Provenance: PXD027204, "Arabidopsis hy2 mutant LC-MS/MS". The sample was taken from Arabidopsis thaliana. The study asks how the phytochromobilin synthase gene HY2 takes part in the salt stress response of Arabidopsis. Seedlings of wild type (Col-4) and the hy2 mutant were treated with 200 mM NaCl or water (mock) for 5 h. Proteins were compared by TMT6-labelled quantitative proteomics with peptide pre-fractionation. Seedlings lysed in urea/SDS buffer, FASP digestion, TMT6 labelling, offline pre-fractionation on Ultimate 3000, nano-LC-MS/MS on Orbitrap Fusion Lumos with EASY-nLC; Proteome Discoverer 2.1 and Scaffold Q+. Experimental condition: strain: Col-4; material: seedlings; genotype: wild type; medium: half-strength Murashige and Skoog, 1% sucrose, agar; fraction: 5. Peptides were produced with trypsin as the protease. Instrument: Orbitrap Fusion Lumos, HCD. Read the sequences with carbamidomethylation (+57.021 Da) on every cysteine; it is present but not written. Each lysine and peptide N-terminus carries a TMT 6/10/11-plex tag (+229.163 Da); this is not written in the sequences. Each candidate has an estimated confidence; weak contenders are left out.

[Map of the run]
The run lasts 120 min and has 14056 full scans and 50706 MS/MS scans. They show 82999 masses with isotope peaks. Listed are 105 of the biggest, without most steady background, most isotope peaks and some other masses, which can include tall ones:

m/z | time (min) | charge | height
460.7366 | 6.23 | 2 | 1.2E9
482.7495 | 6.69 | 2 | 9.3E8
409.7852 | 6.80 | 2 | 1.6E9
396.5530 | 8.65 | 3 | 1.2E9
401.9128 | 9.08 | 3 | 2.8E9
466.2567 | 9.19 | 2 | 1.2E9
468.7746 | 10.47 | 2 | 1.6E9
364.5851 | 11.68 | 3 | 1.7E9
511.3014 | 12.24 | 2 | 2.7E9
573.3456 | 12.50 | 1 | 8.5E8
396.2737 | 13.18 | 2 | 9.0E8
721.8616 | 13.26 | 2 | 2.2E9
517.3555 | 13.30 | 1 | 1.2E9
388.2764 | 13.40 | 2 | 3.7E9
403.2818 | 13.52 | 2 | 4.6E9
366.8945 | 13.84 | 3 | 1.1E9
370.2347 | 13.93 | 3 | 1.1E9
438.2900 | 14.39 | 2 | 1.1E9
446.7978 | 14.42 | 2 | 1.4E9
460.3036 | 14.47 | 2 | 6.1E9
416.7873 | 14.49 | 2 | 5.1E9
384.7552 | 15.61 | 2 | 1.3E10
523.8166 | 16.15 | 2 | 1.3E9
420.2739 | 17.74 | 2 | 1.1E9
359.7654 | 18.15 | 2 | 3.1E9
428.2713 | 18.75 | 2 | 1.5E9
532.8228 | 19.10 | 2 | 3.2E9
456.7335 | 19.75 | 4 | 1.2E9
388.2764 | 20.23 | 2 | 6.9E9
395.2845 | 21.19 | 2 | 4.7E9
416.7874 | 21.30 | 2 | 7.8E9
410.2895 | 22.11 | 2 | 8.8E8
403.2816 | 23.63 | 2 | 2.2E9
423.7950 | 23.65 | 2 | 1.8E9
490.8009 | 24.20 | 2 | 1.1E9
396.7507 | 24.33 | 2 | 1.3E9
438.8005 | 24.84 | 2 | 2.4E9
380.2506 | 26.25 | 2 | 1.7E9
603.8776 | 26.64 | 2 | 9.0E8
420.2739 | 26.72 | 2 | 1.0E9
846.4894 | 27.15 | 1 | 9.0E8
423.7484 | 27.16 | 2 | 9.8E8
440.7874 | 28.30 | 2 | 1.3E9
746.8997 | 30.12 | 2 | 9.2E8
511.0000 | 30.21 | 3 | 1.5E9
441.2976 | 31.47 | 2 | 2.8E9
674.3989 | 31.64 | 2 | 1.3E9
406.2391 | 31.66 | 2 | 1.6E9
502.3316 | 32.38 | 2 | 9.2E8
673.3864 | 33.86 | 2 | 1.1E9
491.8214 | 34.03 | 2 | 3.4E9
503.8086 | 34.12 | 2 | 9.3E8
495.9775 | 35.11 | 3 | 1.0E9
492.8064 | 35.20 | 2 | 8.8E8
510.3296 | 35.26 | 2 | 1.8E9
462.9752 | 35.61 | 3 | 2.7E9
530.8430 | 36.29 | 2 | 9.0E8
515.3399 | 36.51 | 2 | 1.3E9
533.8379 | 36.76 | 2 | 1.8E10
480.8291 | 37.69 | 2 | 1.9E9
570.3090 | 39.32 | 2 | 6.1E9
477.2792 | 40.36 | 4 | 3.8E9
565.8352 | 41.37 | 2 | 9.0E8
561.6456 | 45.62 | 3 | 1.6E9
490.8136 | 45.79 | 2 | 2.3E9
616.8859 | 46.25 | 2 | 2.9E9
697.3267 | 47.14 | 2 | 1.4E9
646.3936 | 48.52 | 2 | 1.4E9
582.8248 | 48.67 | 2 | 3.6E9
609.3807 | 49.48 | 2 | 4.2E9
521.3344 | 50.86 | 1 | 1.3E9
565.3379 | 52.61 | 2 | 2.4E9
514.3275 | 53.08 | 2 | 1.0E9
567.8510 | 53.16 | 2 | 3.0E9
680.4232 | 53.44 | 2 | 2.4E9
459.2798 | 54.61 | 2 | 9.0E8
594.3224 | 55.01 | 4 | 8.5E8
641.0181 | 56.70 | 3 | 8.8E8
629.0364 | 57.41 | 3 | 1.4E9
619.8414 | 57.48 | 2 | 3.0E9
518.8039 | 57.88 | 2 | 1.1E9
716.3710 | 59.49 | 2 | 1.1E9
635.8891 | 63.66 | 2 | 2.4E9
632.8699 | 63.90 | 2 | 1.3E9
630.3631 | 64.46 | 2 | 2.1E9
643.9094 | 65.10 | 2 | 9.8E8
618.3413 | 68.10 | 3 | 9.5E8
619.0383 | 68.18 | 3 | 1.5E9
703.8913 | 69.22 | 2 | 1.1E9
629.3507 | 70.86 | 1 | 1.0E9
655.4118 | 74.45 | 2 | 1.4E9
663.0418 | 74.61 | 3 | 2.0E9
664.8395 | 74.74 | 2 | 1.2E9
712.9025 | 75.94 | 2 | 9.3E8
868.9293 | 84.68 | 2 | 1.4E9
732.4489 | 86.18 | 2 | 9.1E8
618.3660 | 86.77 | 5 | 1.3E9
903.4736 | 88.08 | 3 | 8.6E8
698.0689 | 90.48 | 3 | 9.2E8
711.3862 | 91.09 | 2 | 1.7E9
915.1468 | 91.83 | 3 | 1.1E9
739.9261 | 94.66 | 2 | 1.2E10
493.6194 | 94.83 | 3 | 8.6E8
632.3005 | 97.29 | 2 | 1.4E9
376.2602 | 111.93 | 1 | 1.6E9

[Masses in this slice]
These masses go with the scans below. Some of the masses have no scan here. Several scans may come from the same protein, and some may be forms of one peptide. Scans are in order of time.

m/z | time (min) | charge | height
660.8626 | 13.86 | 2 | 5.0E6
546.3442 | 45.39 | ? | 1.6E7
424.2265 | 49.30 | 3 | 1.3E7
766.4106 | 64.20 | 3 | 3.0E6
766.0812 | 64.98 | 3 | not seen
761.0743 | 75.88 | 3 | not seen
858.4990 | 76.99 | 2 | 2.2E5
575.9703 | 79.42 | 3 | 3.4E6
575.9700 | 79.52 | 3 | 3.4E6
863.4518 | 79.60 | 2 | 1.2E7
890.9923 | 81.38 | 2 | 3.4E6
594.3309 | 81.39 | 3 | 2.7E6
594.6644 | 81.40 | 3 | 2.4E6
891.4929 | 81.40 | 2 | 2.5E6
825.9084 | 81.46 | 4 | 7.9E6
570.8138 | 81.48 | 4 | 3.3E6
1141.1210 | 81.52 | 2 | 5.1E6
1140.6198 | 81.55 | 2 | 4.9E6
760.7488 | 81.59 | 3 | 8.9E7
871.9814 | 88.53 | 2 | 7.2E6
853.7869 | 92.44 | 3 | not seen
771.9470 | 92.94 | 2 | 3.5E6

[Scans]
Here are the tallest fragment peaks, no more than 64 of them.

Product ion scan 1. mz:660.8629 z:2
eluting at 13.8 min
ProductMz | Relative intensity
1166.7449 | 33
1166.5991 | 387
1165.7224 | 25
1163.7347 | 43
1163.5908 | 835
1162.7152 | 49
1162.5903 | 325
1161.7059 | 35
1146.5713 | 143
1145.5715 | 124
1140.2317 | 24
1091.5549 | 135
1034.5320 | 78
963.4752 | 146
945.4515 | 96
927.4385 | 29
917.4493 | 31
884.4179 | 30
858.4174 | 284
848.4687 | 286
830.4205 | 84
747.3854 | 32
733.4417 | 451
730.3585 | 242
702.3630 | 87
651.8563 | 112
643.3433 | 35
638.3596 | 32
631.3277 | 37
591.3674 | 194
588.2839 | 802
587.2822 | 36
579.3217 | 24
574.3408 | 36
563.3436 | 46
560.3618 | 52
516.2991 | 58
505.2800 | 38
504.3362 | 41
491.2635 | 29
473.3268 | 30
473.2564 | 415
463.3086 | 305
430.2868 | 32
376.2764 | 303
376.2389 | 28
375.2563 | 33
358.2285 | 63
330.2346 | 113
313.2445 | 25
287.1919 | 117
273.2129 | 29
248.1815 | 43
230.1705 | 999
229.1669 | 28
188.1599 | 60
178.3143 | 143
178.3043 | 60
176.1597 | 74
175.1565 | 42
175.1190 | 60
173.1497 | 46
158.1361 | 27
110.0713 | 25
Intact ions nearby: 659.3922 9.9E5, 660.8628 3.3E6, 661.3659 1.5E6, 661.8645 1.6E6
Proposed peptide: GADDAAQSK
Conf.: 99%
Source protein: Serine racemase (SR, Q2PGG3)
Ion assignments:
cleaved tag 230.1705
b1 287.1919
a2 330.2346
b2 358.2285
y1 376.2764
y2 463.3086
b3 473.2564
y3-NH3 574.3408
b4 588.2839
y3 591.3674
precursor-H2O²⁺ 651.8563
a6 702.3630
b6 730.3585
y5 733.4417
a7 830.4205
y6 848.4687
b7 858.4174
a8 917.4493
b8-H2O 927.4385
b8 945.4515
y8 1034.5320

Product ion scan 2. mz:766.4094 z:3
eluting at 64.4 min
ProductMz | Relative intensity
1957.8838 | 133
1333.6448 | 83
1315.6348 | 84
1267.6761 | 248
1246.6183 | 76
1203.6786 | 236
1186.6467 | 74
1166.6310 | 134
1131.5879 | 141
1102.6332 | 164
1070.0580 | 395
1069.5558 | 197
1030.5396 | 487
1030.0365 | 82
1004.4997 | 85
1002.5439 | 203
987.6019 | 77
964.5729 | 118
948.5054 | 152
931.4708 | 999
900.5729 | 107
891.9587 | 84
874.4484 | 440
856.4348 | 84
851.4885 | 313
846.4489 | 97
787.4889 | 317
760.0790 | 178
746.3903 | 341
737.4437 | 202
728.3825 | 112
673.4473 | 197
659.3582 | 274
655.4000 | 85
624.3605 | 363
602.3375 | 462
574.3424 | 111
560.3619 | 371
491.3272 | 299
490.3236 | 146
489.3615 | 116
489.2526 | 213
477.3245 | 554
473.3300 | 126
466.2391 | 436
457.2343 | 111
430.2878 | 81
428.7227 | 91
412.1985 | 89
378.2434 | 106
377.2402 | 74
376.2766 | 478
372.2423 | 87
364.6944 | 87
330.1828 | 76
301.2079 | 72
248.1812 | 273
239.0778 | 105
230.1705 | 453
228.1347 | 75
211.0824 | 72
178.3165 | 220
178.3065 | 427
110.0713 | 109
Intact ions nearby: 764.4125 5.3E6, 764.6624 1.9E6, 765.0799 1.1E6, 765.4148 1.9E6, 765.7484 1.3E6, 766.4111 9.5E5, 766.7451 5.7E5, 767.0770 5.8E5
Proposed peptide: DSGIGSQGVTN[Deamidated]SINLM[Oxidation]TK
Conf.: 98%
Source protein: NADP-dependent glyceraldehyde-3-phosphate dehydrogenase (ALDH11A3, Q1WIQ6)
Ion assignments:
int(IN) 228.1347
cleaved tag 230.1705
y1 376.2766
y2 477.3245
b3 489.2526
y3-CH4SO 560.3619
a4 574.3424
b4 602.3375
y3 624.3605
b5 659.3582
y4-CH4SO 673.4473
b6-H2O 728.3825
y4 737.4437
b6 746.3903
y5-CH4SO 787.4889
a7 846.4489
y5 851.4885
b7-H2O 856.4348
b7 874.4484
y6-CH4SO 900.5729
b8 931.4708
y6 964.5729
y7-CH4SO 987.6019
a9 1002.5439
b9 1030.5396
y8-CH4SO 1102.6332
b10 1131.5879
y8 1166.6310
y9-CH4SO 1203.6786
b11 1246.6183
y9 1267.6761
b12-H2O 1315.6348
b12 1333.6448

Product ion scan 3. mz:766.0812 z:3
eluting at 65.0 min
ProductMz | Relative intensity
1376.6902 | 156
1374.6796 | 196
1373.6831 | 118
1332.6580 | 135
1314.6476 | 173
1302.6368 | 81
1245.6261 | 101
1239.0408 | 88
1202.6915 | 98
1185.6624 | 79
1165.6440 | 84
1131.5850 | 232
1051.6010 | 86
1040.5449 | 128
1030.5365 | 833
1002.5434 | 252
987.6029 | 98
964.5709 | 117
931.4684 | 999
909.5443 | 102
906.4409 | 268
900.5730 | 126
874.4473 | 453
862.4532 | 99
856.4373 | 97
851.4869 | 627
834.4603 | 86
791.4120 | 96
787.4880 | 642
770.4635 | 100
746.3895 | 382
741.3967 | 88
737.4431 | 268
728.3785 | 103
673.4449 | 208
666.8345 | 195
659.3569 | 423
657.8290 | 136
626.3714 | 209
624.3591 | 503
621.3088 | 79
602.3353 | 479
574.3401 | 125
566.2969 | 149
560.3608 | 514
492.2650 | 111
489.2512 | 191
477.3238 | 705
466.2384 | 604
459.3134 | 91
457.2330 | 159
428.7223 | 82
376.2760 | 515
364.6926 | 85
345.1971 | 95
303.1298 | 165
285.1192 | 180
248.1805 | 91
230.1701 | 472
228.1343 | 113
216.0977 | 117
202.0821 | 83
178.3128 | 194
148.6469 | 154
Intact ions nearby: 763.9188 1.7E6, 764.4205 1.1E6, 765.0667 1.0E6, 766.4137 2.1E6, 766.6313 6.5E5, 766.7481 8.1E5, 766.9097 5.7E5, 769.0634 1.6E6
Against scan 2, this peptide measures about 0.98 Da lighter. The peaks in common include that scan's b9, b10, y1, y2, y3, y4, y5 and y6. Moved by the same mass: scan 2's b11 to 1245.6261, b12 to 1332.6580, y8 to 1165.6440.
Proposed peptide: DSGIGSQGVTNSINLM[Oxidation]TK
Conf.: 99%
Source protein: NADP-dependent glyceraldehyde-3-phosphate dehydrogenase (ALDH11A3, Q1WIQ6)
Ion assignments:
int(NS) 202.0821
int(SQ) 216.0977
int(IN) 228.1343
cleaved tag 230.1701
int(TNS-H2O) 285.1192
int(TNS) 303.1298
b1 345.1971
y1 376.2760
y2-H2O 459.3134
y2 477.3238
b3 489.2512
y3-CH4SO 560.3608
a4 574.3401
b4 602.3353
y3 624.3591
b5 659.3569
y4-CH4SO 673.4449
b6-H2O 728.3785
y4 737.4431
b6 746.3895
y5-CH4SO 787.4880
y5-NH3 834.4603
y5 851.4869
b7-H2O 856.4373
b7 874.4473
y6-CH4SO 900.5730
b8 931.4684
y6 964.5709
y7-CH4SO 987.6029
a9 1002.5434
b9 1030.5365
y7 1051.6010
b10 1131.5850
y8 1165.6440
y9-CH4SO 1202.6915
b11 1245.6261
b12-H2O 1314.6476
b12 1332.6580

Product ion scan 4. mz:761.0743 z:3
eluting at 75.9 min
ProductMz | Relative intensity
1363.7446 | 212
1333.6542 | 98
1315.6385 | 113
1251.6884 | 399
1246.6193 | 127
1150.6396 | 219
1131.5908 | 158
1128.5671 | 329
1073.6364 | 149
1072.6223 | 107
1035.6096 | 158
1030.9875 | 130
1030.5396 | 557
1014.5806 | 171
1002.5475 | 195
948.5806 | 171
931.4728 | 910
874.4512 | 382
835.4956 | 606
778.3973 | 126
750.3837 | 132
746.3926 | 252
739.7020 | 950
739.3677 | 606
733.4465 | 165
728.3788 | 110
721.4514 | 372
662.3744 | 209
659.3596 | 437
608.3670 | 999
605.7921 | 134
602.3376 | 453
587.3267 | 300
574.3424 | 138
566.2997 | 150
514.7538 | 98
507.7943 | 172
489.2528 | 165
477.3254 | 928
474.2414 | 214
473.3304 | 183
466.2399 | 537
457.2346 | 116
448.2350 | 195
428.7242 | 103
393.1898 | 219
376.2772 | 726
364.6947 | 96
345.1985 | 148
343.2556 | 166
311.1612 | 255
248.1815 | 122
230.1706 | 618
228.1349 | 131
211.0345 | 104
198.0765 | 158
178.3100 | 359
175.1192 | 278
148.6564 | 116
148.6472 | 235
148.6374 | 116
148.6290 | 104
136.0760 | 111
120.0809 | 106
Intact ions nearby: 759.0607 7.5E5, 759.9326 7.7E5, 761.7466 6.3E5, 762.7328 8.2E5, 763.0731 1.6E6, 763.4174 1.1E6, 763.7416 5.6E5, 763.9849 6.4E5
Against scan 2, the neutral mass is about 16.01 Da lighter. The peaks in common include scan 2's b7, b8, b9, b10, b11, b12, y1 and y2. Moved by the same mass: that scan's y3 to 608.3670, y4 to 721.4514, y5 to 835.4956, y6 to 948.5806, y8 to 1150.6396.
Proposed peptide: DSGIGSQGVTN[Deamidated]SINLMTK
Conf.: 99%
Source protein: NADP-dependent glyceraldehyde-3-phosphate dehydrogenase (ALDH11A3, Q1WIQ6)
Ion assignments:
int(IN) 228.1349
cleaved tag 230.1706
b1 345.1985
y1 376.2772
y2 477.3254
b3 489.2528
a4 574.3424
b4 602.3376
y3 608.3670
b5 659.3596
y4 721.4514
b6-H2O 728.3788
b6 746.3926
y5 835.4956
b7 874.4512
b8 931.4728
y6 948.5806
a9 1002.5475
b9 1030.5396
y7 1035.6096
b10 1131.5908
y8 1150.6396
b11 1246.6193
y9 1251.6884
b12-H2O 1315.6385
b12 1333.6542

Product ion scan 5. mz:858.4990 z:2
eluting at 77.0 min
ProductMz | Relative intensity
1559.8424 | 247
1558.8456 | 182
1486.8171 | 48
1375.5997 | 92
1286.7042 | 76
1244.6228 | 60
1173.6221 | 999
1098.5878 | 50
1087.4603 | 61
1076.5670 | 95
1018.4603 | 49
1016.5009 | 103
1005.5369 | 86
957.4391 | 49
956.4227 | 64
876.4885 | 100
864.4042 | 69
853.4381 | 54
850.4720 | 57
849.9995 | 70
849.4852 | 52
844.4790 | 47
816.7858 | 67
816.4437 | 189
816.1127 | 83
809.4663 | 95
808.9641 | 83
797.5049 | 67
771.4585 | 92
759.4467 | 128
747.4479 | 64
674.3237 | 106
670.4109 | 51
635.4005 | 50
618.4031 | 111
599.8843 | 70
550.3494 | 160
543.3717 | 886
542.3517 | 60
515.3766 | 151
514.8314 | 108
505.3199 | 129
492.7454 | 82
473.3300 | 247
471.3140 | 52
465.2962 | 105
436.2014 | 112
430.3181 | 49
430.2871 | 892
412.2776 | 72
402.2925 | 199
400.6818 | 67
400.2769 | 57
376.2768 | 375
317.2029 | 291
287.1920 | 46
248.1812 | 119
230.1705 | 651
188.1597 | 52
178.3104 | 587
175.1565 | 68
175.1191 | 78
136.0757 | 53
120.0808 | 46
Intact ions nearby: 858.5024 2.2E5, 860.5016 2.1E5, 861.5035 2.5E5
Proposed peptide: SLIPAEEELEK
Conf.: 99%
Source protein: UTP:RNA uridylyltransferase 1 (URT1, O64642)
Ion assignments:
cleaved tag 230.1705
b1 317.2029
y1 376.2768
a2 402.2925
b2-H2O 412.2776
b2 430.2871
y2 505.3199
a3 515.3766
b3 543.3717
y3 618.4031
y4 747.4479
precursor-H2O²⁺ 849.4852
y5 876.4885
y6 1005.5369
y7 1076.5670
b8 1098.5878
y8 1173.6221
y9 1286.7042

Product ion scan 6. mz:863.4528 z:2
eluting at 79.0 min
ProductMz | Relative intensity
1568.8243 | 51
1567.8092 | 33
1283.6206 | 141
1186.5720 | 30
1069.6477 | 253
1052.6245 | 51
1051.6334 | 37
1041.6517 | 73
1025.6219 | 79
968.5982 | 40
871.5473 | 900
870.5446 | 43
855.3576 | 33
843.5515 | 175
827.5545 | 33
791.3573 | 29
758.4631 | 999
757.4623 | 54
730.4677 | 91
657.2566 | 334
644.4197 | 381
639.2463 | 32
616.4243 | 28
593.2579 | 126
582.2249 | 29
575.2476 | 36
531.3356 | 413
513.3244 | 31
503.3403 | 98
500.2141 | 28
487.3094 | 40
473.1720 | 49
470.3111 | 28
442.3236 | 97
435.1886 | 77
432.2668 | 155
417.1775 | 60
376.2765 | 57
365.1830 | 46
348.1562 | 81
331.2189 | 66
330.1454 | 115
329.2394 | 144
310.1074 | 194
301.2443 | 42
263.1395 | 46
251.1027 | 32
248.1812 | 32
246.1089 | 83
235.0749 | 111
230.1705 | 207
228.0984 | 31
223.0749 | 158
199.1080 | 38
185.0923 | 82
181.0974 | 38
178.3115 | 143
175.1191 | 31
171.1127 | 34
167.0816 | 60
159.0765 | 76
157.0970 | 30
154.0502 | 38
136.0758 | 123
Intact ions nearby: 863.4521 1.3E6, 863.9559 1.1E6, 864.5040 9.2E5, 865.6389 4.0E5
Proposed peptide: TTVINLPTPSYSM[Oxidation]G
Conf.: 99%
Source protein: NADP-dependent glyceraldehyde-3-phosphate dehydrogenase (ALDH11A3, Q1WIQ6)
Ion assignments:
Y immonium 136.0758
int(PS-CO) 157.0970
y2-CH4SO 159.0765
int(PS-H2O) 167.0816
int(PT-CO) 171.1127
int(PT-H2O) 181.0974
int(PS) 185.0923
int(PT) 199.1080
y2 223.0749
cleaved tag 230.1705
int(SM[Oxidation]) 235.0749
y3-CH4SO 246.1089
int(SY) 251.1027
y3 310.1074
int(PSY-H2O) 330.1454
b1 331.2189
int(PSY) 348.1562
b2 432.2668
int(PSYS) 435.1886
y4 473.1720
a3 503.3403
b3-H2O 513.3244
b3 531.3356
int(PSYSM[Oxidation]) 582.2249
y6-CH4SO 593.2579
a4 616.4243
y6-H2O 639.2463
b4 644.4197
y6 657.2566
a5 730.4677
b5 758.4631
y8-CH4SO 791.3573
a6 843.5515
y8 855.3576
b6 871.5473
b7 968.5982
a8 1041.6517
b8-H2O 1051.6334
b8-NH3 1052.6245
b8 1069.6477

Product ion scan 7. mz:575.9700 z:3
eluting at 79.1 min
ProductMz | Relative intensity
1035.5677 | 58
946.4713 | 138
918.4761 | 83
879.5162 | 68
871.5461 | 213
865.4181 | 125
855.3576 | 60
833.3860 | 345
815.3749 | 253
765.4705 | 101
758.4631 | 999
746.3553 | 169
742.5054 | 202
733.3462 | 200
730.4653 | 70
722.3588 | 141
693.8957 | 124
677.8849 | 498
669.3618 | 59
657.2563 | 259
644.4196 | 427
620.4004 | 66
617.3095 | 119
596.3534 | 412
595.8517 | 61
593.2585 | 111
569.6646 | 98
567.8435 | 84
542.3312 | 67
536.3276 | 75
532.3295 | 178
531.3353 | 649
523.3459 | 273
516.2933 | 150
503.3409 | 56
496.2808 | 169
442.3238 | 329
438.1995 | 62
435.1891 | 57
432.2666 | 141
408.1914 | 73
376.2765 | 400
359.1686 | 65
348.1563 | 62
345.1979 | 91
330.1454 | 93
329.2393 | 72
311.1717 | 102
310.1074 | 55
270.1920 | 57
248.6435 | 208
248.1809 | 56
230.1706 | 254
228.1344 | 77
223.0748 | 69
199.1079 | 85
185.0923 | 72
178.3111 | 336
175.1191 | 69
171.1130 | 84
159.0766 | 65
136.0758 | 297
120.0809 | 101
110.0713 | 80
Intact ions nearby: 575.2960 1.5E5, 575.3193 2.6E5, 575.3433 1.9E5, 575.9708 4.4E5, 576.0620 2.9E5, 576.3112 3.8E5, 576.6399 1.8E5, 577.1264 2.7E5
The same neutral mass as scan 6, at another charge and at about the same time. The peaks in common include that scan's b3, b4, b5, b6, y2, y3, y6 and y8.
Proposed peptide: TTVINLPTPSYSM[Oxidation]G
Conf.: 99%
Source protein: NADP-dependent glyceraldehyde-3-phosphate dehydrogenase (ALDH11A3, Q1WIQ6)
Ion assignments:
Y immonium 136.0758
y2-CH4SO 159.0766
y2 223.0748
cleaved tag 230.1706
y3 310.1074
int(PSY-H2O) 330.1454
int(PSY) 348.1563
b2 432.2666
int(PSYS) 435.1891
a3 503.3409
b3 531.3353
y6-CH4SO 593.2585
b4 644.4196
y6 657.2563
a5 730.4653
b5 758.4631
y8 855.3576
b6 871.5461

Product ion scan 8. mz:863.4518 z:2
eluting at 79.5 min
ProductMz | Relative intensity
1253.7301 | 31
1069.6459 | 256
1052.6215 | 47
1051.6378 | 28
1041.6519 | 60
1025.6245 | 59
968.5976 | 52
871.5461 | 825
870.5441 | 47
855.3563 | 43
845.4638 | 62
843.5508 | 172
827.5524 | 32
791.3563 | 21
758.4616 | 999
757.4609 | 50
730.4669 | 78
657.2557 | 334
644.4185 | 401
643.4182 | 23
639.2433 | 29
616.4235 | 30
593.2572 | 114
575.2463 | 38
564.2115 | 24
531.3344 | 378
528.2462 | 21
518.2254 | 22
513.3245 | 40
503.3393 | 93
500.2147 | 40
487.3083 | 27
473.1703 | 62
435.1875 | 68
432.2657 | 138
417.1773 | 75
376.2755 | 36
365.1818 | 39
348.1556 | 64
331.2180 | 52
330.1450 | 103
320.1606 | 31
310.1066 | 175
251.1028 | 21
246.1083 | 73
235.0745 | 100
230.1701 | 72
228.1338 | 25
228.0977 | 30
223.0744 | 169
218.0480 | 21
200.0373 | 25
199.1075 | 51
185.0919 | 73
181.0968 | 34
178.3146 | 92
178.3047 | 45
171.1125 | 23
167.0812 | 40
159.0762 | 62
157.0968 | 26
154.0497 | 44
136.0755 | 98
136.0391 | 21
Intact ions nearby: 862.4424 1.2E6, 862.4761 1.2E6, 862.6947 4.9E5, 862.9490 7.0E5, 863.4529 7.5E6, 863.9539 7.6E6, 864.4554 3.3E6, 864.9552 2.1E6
The same neutral mass as scan 7, at another charge and at about the same time. Shared peaks include scan 7's b3, b4, b5, b6, y2, y3, y6 and y8.
Proposed peptide: TTVINLPTPSYSM[Oxidation]G
Conf.: 99%
Source protein: NADP-dependent glyceraldehyde-3-phosphate dehydrogenase (ALDH11A3, Q1WIQ6)
Ion assignments:
Y immonium 136.0755
int(PS-CO) 157.0968
y2-CH4SO 159.0762
int(PS-H2O) 167.0812
int(PT-CO) 171.1125
int(PT-H2O) 181.0968
int(PS) 185.0919
int(PT) 199.1075
y2 223.0744
int(IN) 228.1338
cleaved tag 230.1701
int(SM[Oxidation]) 235.0745
y3-CH4SO 246.1083
int(SY) 251.1028
y3 310.1066
int(PSY-H2O) 330.1450
b1 331.2180
int(PSY) 348.1556
b2 432.2657
int(PSYS) 435.1875
y4 473.1703
a3 503.3393
b3-H2O 513.3245
b3 531.3344
y6-CH4SO 593.2572
a4 616.4235
y6-H2O 639.2433
b4 644.4185
y6 657.2557
a5 730.4669
b5 758.4616
y8-CH4SO 791.3563
a6 843.5508
y8 855.3563
b6 871.5461
b7 968.5976
a8 1041.6519
b8-H2O 1051.6378
b8-NH3 1052.6215
b8 1069.6459
b10 1253.7301

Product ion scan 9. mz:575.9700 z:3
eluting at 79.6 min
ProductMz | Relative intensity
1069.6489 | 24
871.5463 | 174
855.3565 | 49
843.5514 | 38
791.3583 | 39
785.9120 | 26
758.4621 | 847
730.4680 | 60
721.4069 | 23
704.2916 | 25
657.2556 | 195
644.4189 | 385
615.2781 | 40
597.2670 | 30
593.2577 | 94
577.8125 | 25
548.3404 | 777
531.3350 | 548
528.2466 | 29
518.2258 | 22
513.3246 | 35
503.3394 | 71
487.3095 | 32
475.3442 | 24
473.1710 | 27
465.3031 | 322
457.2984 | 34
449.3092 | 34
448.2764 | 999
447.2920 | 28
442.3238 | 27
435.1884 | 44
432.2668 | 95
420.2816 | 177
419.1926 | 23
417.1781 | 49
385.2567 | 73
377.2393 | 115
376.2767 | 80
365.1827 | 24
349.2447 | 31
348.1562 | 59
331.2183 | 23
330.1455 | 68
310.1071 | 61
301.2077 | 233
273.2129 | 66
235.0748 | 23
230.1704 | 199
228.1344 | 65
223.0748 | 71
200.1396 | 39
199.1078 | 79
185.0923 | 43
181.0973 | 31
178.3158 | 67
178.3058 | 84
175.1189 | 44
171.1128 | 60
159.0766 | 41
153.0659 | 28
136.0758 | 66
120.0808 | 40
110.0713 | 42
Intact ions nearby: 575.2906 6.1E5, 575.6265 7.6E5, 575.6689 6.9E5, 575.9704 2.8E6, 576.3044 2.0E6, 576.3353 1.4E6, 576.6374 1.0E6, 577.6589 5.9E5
Same precursor as scan 7. Shared peaks include scan 7's b3, b4, b5, b6, y2, y3, y6 and y8.
Proposed peptide: TTVINLPTPSYSM[Oxidation]G
Conf.: 99%
Source protein: NADP-dependent glyceraldehyde-3-phosphate dehydrogenase (ALDH11A3, Q1WIQ6)
Ion assignments:
Y immonium 136.0758
y2-CH4SO 159.0766
y2 223.0748
cleaved tag 230.1704
y3 310.1071
int(PSY-H2O) 330.1455
b1 331.2183
int(PSY) 348.1562
b2 432.2668
int(PSYS) 435.1884
y4 473.1710
a3 503.3394
b3-H2O 513.3246
b3 531.3350
y6-CH4SO 593.2577
b4 644.4189
y6 657.2556
a5 730.4680
b5 758.4621
y8-CH4SO 791.3583
a6 843.5514
y8 855.3565
b6 871.5463
b8 1069.6489

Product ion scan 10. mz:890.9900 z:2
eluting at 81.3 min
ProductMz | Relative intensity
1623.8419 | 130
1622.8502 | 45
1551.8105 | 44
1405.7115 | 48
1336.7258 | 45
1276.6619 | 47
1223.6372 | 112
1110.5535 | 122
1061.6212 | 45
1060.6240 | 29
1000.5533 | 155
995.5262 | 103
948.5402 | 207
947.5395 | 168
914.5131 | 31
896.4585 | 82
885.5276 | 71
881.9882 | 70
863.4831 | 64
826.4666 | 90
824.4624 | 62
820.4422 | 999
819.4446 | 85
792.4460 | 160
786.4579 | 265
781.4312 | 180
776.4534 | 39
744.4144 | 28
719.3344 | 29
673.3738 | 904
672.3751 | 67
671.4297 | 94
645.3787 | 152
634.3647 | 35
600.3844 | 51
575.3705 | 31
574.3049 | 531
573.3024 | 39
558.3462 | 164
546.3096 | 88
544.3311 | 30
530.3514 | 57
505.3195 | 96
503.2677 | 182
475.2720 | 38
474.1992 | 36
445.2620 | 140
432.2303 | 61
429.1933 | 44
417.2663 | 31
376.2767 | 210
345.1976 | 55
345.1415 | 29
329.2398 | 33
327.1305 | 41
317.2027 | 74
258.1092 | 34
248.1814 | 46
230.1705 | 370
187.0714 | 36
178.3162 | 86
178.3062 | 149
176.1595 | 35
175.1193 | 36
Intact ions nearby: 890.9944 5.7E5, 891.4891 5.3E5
Proposed peptide: SQIIDVDFEEK
Conf.: 99%
Source protein: Replicase polyprotein 1ab protein (AXX17_At2g42460, A0A178VWG8)
Ion assignments:
cleaved tag 230.1705
b1 317.2027
y1 376.2767
a2 417.2663
b2 445.2620
y2 505.3195
a3 530.3514
b3 558.3462
y3 634.3647
b4 671.4297
y4 781.4312
b5 786.4579
precursor-H2O²⁺ 881.9882
b6 885.5276
y5 896.4585
y6 995.5262
b7 1000.5533
y7 1110.5535
y8 1223.6372
b9 1276.6619
y9 1336.7258
b10 1405.7115

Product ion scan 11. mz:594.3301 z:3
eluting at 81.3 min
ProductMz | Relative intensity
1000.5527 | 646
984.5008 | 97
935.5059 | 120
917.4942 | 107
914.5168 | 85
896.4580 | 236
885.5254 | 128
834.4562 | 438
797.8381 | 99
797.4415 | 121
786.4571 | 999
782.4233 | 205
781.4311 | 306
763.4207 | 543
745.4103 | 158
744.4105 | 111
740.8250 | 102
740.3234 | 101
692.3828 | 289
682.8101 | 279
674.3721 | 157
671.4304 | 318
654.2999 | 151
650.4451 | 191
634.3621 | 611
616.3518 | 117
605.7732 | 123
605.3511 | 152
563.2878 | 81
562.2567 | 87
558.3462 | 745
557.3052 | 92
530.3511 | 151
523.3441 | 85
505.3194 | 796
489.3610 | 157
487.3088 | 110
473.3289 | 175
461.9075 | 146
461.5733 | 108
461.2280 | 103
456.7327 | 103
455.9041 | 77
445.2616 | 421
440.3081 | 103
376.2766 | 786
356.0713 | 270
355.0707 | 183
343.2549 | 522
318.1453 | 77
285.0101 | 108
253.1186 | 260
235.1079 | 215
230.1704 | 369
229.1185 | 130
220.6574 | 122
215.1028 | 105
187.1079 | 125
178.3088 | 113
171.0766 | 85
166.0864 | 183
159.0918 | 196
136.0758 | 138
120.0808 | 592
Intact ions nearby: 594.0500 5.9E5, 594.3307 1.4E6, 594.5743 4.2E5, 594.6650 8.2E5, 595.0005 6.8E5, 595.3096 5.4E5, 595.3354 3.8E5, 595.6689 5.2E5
The same neutral mass as scan 10, at another charge and at about the same time. Shared peaks include scan 10's b5, b6, b7, y1, y2, y3, y4 and y5.
Proposed peptide: SQIIDVDFEEK
Conf.: 99%
Source protein: Replicase polyprotein 1ab protein (AXX17_At2g42460, A0A178VWG8)
Ion assignments:
F immonium 120.0808
int(DV-CO) 187.1079
int(DV) 215.1028
int(ID) 229.1185
cleaved tag 230.1704
y1 376.2766
b2 445.2616
y2-H2O 487.3088
y2 505.3194
a3 530.3511
b3 558.3462
y3-H2O 616.3518
y3 634.3621
b4 671.4304
y4-H2O 763.4207
y4 781.4311
b5 786.4571
b6 885.5254
y5 896.4580
b7 1000.5527

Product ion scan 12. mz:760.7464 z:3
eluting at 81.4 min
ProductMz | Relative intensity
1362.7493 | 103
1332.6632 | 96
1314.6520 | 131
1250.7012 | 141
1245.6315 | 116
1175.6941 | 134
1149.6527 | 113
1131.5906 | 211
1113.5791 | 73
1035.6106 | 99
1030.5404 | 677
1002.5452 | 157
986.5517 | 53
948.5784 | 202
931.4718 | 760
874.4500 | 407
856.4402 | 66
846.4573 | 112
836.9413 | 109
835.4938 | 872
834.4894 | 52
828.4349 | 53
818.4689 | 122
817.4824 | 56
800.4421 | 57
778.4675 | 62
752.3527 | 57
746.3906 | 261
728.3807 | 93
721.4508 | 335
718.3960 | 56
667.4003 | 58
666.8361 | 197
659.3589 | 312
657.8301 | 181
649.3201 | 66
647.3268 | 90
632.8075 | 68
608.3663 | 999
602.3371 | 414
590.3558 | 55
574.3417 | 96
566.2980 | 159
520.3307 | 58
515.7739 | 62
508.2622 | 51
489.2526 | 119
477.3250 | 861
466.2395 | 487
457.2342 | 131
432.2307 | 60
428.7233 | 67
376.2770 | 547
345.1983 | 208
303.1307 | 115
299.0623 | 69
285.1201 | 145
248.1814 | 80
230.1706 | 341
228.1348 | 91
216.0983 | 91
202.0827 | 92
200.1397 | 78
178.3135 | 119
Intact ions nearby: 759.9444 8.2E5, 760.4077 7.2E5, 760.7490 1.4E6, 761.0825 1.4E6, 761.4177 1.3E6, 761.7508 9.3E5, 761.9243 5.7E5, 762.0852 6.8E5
Relative to scan 4, this peptide measures about 0.98 Da lighter. Shared peaks include scan 4's b10, y1, y2, y3, y4, y5, y6 and y7. Moved by the same mass: that scan's b11 to 1245.6315, b12 to 1332.6632, y8 to 1149.6527, y9 to 1250.7012.
Proposed peptide: DSGIGSQGVTNSINLMTK
Conf.: 99%
Source protein: NADP-dependent glyceraldehyde-3-phosphate dehydrogenase (ALDH11A3, Q1WIQ6)
Ion assignments:
int(IN-CO) 200.1397
int(NS) 202.0827
int(SQ) 216.0983
int(IN) 228.1348
cleaved tag 230.1706
int(TNS-H2O) 285.1201
int(TNS) 303.1307
b1 345.1983
y1 376.2770
b2 432.2307
y2 477.3250
b3 489.2526
a4 574.3417
y3-H2O 590.3558
b4 602.3371
y3 608.3663
b5 659.3589
a6 718.3960
y4 721.4508
b6-H2O 728.3807
b6 746.3906
y5-H2O 817.4824
y5-NH3 818.4689
y5 835.4938
a7 846.4573
b7-H2O 856.4402
b7 874.4500
b8 931.4718
y6 948.5784
a9 1002.5452
b9 1030.5404
y7 1035.6106
b10-H2O 1113.5791
b10 1131.5906
y8 1149.6527
b11 1245.6315
y9 1250.7012
b12-H2O 1314.6520
b12 1332.6632

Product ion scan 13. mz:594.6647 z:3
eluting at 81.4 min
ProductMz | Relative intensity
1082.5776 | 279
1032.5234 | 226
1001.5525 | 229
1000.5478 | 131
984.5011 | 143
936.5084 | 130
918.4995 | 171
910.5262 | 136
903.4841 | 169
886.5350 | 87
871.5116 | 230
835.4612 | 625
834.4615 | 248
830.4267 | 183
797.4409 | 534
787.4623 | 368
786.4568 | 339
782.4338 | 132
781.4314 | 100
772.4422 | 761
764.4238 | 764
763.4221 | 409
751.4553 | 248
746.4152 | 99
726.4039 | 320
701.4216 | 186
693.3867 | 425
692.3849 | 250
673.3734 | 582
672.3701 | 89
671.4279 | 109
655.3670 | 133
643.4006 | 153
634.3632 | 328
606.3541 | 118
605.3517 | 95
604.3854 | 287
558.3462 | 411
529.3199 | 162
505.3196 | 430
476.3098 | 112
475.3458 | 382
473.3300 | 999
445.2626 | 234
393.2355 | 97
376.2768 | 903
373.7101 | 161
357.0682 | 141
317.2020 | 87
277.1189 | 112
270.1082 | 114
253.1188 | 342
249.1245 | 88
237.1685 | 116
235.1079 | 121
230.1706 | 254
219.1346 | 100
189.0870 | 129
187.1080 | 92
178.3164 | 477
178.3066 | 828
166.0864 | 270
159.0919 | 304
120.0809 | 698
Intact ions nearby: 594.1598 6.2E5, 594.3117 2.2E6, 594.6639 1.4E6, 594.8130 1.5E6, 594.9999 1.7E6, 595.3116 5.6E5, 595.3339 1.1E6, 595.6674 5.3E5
Proposed peptide: SQIIDVDFEEK at M+1
Conf.: 99%
Source protein: Replicase polyprotein 1ab protein (AXX17_At2g42460, A0A178VWG8)
Ion assignments:
F immonium 120.0809
cleaved tag 230.1706
b1 317.2020
y1 376.2768
b2 445.2626
y2 505.3196
b3 558.3462
y3 634.3632
b4 671.4279
y4-H2O 763.4221
y4-H2O M+1 764.4238
y4 781.4314
y4 M+1 782.4338
b5 786.4568
b5 M+1 787.4623
b7 1000.5478
b7 M+1 1001.5525

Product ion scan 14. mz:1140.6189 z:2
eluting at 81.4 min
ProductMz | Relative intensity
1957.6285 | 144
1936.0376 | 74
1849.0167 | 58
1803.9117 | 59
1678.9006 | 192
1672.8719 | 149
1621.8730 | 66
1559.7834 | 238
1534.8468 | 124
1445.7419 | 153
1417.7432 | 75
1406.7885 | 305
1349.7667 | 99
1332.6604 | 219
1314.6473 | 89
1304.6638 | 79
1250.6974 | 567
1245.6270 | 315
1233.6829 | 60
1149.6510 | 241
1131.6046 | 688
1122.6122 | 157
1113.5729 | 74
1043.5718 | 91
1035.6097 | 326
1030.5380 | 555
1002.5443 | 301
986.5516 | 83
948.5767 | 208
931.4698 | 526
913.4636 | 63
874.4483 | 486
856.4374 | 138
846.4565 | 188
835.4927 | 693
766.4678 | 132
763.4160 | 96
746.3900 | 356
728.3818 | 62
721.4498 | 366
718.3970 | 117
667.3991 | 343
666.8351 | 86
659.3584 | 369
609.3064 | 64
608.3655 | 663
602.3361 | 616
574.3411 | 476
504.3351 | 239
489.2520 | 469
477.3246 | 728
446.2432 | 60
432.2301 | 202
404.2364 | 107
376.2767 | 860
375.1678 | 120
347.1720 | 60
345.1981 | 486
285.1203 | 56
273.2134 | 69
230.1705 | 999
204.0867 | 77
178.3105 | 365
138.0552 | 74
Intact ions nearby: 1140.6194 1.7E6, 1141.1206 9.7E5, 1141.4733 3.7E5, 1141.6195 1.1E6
The same neutral mass as scan 12, in a different charge state and at about the same time. Shared peaks include scan 12's y2, y3, y4, y5, y6, y7, y8 and y9.
Proposed peptide: DSGIGSQGVTNSINLMTK
Conf.: 99%
Source protein: NADP-dependent glyceraldehyde-3-phosphate dehydrogenase (ALDH11A3, Q1WIQ6)
Ion assignments:
cleaved tag 230.1705
b1 345.1981
y1 376.2767
a2 404.2364
b2 432.2301
y2 477.3246
b3 489.2520
a4 574.3411
b4 602.3361
y3 608.3655
b5 659.3584
a6 718.3970
y4 721.4498
b6-H2O 728.3818
b6 746.3900
y5 835.4927
a7 846.4565
b7-H2O 856.4374
b7 874.4483
b8-H2O 913.4636
b8 931.4698
y6 948.5767
a9 1002.5443
b9 1030.5380
y7 1035.6097
b10-H2O 1113.5729
y8 1149.6510
y9-NH3 1233.6829
b11 1245.6270
y9 1250.6974
a12 1304.6638
b12-H2O 1314.6473
b12 1332.6604
y10 1349.7667
y11 1406.7885
a13 1417.7432
b13 1445.7419
y12 1534.8468
b14 1559.7834
y13 1621.8730
b15 1672.8719
y14 1678.9006
b16 1803.9117
y16 1849.0167
y17 1936.0376

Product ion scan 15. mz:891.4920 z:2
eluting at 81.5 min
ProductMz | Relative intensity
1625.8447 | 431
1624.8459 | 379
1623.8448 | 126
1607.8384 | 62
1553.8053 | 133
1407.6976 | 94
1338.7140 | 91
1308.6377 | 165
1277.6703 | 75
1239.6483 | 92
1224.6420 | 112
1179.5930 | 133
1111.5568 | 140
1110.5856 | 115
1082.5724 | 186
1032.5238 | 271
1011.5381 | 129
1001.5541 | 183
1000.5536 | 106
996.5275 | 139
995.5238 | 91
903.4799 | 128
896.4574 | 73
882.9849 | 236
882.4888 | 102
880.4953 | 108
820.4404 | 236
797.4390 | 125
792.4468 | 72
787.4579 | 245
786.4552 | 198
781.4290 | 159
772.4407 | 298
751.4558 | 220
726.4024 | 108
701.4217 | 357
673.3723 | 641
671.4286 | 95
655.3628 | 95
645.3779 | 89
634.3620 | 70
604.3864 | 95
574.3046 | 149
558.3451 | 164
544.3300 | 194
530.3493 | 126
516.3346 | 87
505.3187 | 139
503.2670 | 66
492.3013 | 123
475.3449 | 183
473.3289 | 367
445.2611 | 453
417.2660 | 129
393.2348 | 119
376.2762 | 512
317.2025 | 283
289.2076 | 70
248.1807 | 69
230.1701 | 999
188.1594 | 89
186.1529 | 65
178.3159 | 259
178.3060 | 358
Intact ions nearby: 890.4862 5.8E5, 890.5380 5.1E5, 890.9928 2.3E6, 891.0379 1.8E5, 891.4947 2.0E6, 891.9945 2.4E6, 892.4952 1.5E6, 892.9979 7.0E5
Proposed peptide: SQIIDVDFEEK at M+1
Conf.: 99%
Source protein: Replicase polyprotein 1ab protein (AXX17_At2g42460, A0A178VWG8)
Ion assignments:
cleaved tag 230.1701
a1 289.2076
b1 317.2025
y1 376.2762
a2 417.2660
b2 445.2611
y2 505.3187
a3 530.3493
b3 558.3451
y3 634.3620
b4 671.4286
y4 781.4290
b5 786.4552
b5 M+1 787.4579
y5 896.4574
y6 995.5238
y6 M+1 996.5275
b7 1000.5536
b7 M+1 1001.5541

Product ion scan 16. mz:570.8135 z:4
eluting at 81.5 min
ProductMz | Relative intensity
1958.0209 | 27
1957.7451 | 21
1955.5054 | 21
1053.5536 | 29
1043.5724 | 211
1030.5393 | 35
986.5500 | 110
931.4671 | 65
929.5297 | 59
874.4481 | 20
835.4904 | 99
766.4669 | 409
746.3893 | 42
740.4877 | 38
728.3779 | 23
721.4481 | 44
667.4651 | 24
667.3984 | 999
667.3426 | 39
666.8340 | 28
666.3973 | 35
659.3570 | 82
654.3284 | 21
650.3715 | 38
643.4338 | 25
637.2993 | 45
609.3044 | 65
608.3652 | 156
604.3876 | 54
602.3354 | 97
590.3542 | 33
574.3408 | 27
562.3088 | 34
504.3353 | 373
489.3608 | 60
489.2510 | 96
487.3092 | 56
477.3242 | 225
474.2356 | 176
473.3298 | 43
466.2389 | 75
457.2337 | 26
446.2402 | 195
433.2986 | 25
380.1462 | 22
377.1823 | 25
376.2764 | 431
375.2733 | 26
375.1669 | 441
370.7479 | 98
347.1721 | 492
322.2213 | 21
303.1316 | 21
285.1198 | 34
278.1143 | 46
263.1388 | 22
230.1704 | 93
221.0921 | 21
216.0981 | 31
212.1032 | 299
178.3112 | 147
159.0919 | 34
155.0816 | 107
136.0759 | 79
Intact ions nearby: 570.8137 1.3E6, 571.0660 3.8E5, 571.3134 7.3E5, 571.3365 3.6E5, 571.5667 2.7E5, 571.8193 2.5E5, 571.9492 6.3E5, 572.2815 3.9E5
The same neutral mass as scan 14, in a different charge state and at about the same time. The peaks in common include that scan's b7, b8, b9, y1, y2, y3, y4 and y5.
Proposed peptide: DSGIGSQGVTNSINLMTK
Conf.: 99%
Source protein: NADP-dependent glyceraldehyde-3-phosphate dehydrogenase (ALDH11A3, Q1WIQ6)
Ion assignments:
cleaved tag 230.1704
int(TNS-H2O) 285.1198
int(TNS) 303.1316
y1 376.2764
y2 477.3242
b3 489.2510
a4 574.3408
y3-H2O 590.3542
b4 602.3354
y3 608.3652
b5 659.3570
y4 721.4481
b6-H2O 728.3779
b6 746.3893
y5 835.4904
b7 874.4481
b8 931.4671
b9 1030.5393

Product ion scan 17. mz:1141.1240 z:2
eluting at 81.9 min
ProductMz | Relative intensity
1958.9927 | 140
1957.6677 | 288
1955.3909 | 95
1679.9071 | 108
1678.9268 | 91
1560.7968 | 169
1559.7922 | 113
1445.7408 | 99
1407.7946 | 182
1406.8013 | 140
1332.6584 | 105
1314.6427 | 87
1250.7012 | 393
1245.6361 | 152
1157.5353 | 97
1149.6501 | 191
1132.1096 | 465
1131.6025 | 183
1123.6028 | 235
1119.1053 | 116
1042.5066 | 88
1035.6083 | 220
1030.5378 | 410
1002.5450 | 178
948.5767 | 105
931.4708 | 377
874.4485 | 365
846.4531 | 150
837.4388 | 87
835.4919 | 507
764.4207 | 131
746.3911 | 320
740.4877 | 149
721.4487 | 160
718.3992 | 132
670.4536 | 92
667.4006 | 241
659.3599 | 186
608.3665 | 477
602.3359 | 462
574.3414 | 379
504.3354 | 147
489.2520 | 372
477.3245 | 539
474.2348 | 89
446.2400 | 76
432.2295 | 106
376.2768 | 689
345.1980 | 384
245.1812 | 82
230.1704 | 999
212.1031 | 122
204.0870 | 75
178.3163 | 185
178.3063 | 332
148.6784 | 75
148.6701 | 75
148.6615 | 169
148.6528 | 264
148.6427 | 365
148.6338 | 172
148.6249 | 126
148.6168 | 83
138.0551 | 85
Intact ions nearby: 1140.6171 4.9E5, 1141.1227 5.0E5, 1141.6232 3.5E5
Proposed peptide: DSGIGSQGVTNSINLMTK at M+1
Conf.: 99%
Source protein: NADP-dependent glyceraldehyde-3-phosphate dehydrogenase (ALDH11A3, Q1WIQ6)
Ion assignments:
cleaved tag 230.1704
b1 345.1980
y1 376.2768
b2 432.2295
y2 477.3245
b3 489.2520
a4 574.3414
b4 602.3359
y3 608.3665
b5 659.3599
a6 718.3992
y4 721.4487
b6 746.3911
y5 835.4919
a7 846.4531
b7 874.4485
b8 931.4708
y6 948.5767
a9 1002.5450
b9 1030.5378
y7 1035.6083
precursor-NH3²⁺ 1132.1096
y8 1149.6501
b11 1245.6361
y9 1250.7012
b12-H2O 1314.6427
b12 1332.6584
y11 1406.8013
y11 M+1 1407.7946
b13 1445.7408
b14 1559.7922
b14 M+1 1560.7968

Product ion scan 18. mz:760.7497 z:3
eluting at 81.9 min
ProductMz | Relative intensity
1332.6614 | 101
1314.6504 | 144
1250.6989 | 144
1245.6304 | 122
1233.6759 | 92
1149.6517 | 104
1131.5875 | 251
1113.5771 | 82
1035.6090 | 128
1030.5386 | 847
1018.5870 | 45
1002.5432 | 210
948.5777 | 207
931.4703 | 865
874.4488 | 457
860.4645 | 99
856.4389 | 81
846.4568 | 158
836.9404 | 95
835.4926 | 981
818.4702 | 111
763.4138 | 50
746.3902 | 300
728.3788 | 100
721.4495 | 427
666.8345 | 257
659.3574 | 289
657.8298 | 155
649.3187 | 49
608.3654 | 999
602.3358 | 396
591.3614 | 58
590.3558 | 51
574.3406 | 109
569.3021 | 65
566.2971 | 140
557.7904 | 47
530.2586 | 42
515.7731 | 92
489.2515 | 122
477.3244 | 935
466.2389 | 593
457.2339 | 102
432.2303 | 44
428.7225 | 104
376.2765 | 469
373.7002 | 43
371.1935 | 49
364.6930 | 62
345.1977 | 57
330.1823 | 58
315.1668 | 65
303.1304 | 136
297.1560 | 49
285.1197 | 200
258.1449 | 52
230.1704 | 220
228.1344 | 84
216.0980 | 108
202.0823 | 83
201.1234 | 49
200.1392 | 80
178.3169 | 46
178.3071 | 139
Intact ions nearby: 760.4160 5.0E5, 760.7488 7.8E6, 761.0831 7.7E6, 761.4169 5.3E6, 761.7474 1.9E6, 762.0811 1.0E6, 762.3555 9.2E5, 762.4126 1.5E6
The same neutral mass as scan 16, at another charge and at about the same time. Recurring here: that scan's b7, b8, b9, y1, y2, y3, y4 and y5.
Proposed peptide: DSGIGSQGVTNSINLMTK
Conf.: 99%
Source protein: NADP-dependent glyceraldehyde-3-phosphate dehydrogenase (ALDH11A3, Q1WIQ6)
Ion assignments:
int(IN-CO) 200.1392
int(VT) 201.1234
int(NS) 202.0823
int(SQ) 216.0980
int(IN) 228.1344
cleaved tag 230.1704
int(SGI) 258.1449
int(TNS-H2O) 285.1197
int(VTN-H2O) 297.1560
int(TNS) 303.1304
int(VTN) 315.1668
b1 345.1977
y1 376.2765
b2 432.2303
y2 477.3244
b3 489.2515
a4 574.3406
y3-H2O 590.3558
b4 602.3358
y3 608.3654
b5 659.3574
y4 721.4495
b6-H2O 728.3788
b6 746.3902
y5-NH3 818.4702
y5 835.4926
a7 846.4568
b7-H2O 856.4389
b7 874.4488
b8 931.4703
y6 948.5777
a9 1002.5432
y7-NH3 1018.5870
b9 1030.5386
y7 1035.6090
b10-H2O 1113.5771
b10 1131.5875
y8 1149.6517
y9-NH3 1233.6759
b11 1245.6304
y9 1250.6989
b12-H2O 1314.6504
b12 1332.6614

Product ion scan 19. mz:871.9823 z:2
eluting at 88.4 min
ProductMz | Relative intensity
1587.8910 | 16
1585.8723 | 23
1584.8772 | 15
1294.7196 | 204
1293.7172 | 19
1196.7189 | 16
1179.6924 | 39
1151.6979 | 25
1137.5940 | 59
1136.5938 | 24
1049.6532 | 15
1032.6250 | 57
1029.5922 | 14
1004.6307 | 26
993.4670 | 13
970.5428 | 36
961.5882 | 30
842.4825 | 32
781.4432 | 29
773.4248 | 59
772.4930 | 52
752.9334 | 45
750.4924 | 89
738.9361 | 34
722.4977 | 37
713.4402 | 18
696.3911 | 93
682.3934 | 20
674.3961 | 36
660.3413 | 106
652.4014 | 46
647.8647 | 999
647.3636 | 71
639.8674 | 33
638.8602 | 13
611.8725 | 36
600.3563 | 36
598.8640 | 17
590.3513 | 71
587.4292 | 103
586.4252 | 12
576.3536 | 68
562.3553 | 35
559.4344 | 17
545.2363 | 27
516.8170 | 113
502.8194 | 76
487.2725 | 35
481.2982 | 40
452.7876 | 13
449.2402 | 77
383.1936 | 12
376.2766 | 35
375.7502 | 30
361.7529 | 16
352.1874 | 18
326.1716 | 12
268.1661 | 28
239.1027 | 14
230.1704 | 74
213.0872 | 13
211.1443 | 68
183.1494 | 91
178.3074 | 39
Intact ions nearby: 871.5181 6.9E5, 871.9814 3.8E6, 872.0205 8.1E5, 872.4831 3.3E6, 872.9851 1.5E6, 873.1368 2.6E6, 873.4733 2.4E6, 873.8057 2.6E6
Proposed peptide: unidentified
Part of the spectrum fits: AGELIEQPIWK, 2+, precursor 871.52. Ions: y1 376.2766, b3 487.2725, y2 562.3553, b4 600.3563, b5 713.4402, y4 772.4930, b6 842.4825, b7 970.5428, y6 1029.5922

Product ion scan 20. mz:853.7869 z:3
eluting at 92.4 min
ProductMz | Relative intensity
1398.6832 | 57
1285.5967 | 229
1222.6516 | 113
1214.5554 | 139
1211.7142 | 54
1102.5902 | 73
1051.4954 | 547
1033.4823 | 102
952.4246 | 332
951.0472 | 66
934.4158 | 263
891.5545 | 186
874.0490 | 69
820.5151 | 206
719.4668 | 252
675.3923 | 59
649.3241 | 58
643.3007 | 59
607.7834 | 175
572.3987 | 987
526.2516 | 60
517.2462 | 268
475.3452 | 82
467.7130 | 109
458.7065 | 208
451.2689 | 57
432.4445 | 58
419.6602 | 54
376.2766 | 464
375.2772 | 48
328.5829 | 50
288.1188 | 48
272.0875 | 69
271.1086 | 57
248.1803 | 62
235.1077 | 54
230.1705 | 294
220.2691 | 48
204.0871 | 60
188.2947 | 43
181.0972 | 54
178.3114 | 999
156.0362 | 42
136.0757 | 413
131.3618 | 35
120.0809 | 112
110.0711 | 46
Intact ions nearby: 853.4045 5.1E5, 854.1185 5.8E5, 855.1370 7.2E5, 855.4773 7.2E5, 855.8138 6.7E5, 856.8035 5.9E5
Proposed peptide: no reliable match
Part of the spectrum fits: MQSSDSSVYAIGDVATFPVK, 3+, precursor 854.12. Ions: y1 376.2766, y2 475.3452, y3 572.3987, y4 719.4668, y5 820.5151, y6 891.5545, b7 952.4246, b8 1051.4954, b9 1214.5554, b10 1285.5967, b11 1398.6832

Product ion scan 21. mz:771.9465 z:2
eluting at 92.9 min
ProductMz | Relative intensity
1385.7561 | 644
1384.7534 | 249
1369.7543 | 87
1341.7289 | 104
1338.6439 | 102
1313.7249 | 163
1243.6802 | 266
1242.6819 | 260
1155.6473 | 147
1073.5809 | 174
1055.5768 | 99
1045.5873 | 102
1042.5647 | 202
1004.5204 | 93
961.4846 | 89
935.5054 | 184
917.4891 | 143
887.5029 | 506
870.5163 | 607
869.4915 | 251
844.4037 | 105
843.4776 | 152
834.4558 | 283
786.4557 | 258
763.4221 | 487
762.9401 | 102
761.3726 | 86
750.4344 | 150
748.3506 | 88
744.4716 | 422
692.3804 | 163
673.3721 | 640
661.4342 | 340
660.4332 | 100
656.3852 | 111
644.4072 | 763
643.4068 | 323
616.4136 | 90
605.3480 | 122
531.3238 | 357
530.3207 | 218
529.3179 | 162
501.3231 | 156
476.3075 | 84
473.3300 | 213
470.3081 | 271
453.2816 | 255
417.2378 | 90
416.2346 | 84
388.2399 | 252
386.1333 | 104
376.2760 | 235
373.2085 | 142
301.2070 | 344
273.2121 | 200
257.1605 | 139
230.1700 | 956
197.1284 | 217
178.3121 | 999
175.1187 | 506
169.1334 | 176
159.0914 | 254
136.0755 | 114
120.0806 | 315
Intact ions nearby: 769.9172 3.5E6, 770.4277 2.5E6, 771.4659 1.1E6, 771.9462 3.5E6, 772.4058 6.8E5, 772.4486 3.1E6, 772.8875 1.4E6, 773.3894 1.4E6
Proposed peptide: ASLGDLTWPVVR
Conf.: 99%
Source protein: Serine racemase (SR, Q2PGG3)
Ion assignments:
W immonium 159.0914
y1 175.1187
cleaved tag 230.1700
y2-NH3 257.1605
a1 273.2121
b1 301.2070
b2 388.2399
y4-NH3 453.2816
y4 470.3081
a3 473.3300
b3 501.3231
y5 656.3852
b5 673.3721
precursor-H2O²⁺ 762.9401
b6 786.4557
b7-H2O 869.4915
y7 870.5163
b7 887.5029
y9 1042.5647
a8 1045.5873
b8-H2O 1055.5768
b8 1073.5809
y10 1155.6473
y11 1242.6819
y11 M+1 1243.6802

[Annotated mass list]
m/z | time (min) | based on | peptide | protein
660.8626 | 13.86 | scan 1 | GADDAAQSK | SR
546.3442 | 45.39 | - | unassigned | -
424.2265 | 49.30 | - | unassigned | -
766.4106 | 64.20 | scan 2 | DSGIGSQGVTN[Deamidated]SINLM[Oxidation]TK | ALDH11A3
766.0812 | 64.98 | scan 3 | DSGIGSQGVTNSINLM[Oxidation]TK | ALDH11A3
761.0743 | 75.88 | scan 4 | DSGIGSQGVTN[Deamidated]SINLMTK | ALDH11A3
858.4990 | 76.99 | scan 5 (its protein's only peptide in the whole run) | SLIPAEEELEK | URT1 (rests on one peptide)
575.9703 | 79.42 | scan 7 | TTVINLPTPSYSM[Oxidation]G | ALDH11A3
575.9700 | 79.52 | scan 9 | TTVINLPTPSYSM[Oxidation]G | ALDH11A3
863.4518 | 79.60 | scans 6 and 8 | TTVINLPTPSYSM[Oxidation]G | ALDH11A3
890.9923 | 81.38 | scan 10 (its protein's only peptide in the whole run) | SQIIDVDFEEK | Replicase polyprotein 1ab protein (A0A178VWG8) (rests on one peptide)
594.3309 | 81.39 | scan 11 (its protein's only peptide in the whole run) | SQIIDVDFEEK | Replicase polyprotein 1ab protein (A0A178VWG8) (rests on one peptide)
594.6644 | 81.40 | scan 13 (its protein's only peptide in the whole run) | SQIIDVDFEEK at M+1 | Replicase polyprotein 1ab protein (A0A178VWG8) (rests on one peptide)
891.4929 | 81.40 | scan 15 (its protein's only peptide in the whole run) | SQIIDVDFEEK at M+1 | Replicase polyprotein 1ab protein (A0A178VWG8) (rests on one peptide)
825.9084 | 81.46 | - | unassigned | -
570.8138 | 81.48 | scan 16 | DSGIGSQGVTNSINLMTK | ALDH11A3
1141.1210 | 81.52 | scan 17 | DSGIGSQGVTNSINLMTK at M+1 | ALDH11A3
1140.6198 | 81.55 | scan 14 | DSGIGSQGVTNSINLMTK | ALDH11A3
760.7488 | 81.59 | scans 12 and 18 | DSGIGSQGVTNSINLMTK | ALDH11A3
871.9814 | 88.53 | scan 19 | unassigned | -
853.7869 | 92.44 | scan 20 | unassigned | -
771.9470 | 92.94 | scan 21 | ASLGDLTWPVVR | SR

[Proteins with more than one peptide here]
- Scans 1 and 21: 2 peptides of Serine racemase (SR, Q2PGG3). These scans cover residues 213-221 and 241-252 of its 331 residues.
- Scans 2, 3, 4, 6, 7, 8, 9, 12, 14, 16, 17 and 18: 2 peptides of NADP-dependent glyceraldehyde-3-phosphate dehydrogenase (ALDH11A3, Q1WIQ6). These scans cover residues 463-480 and 483-496 of its 496 residues.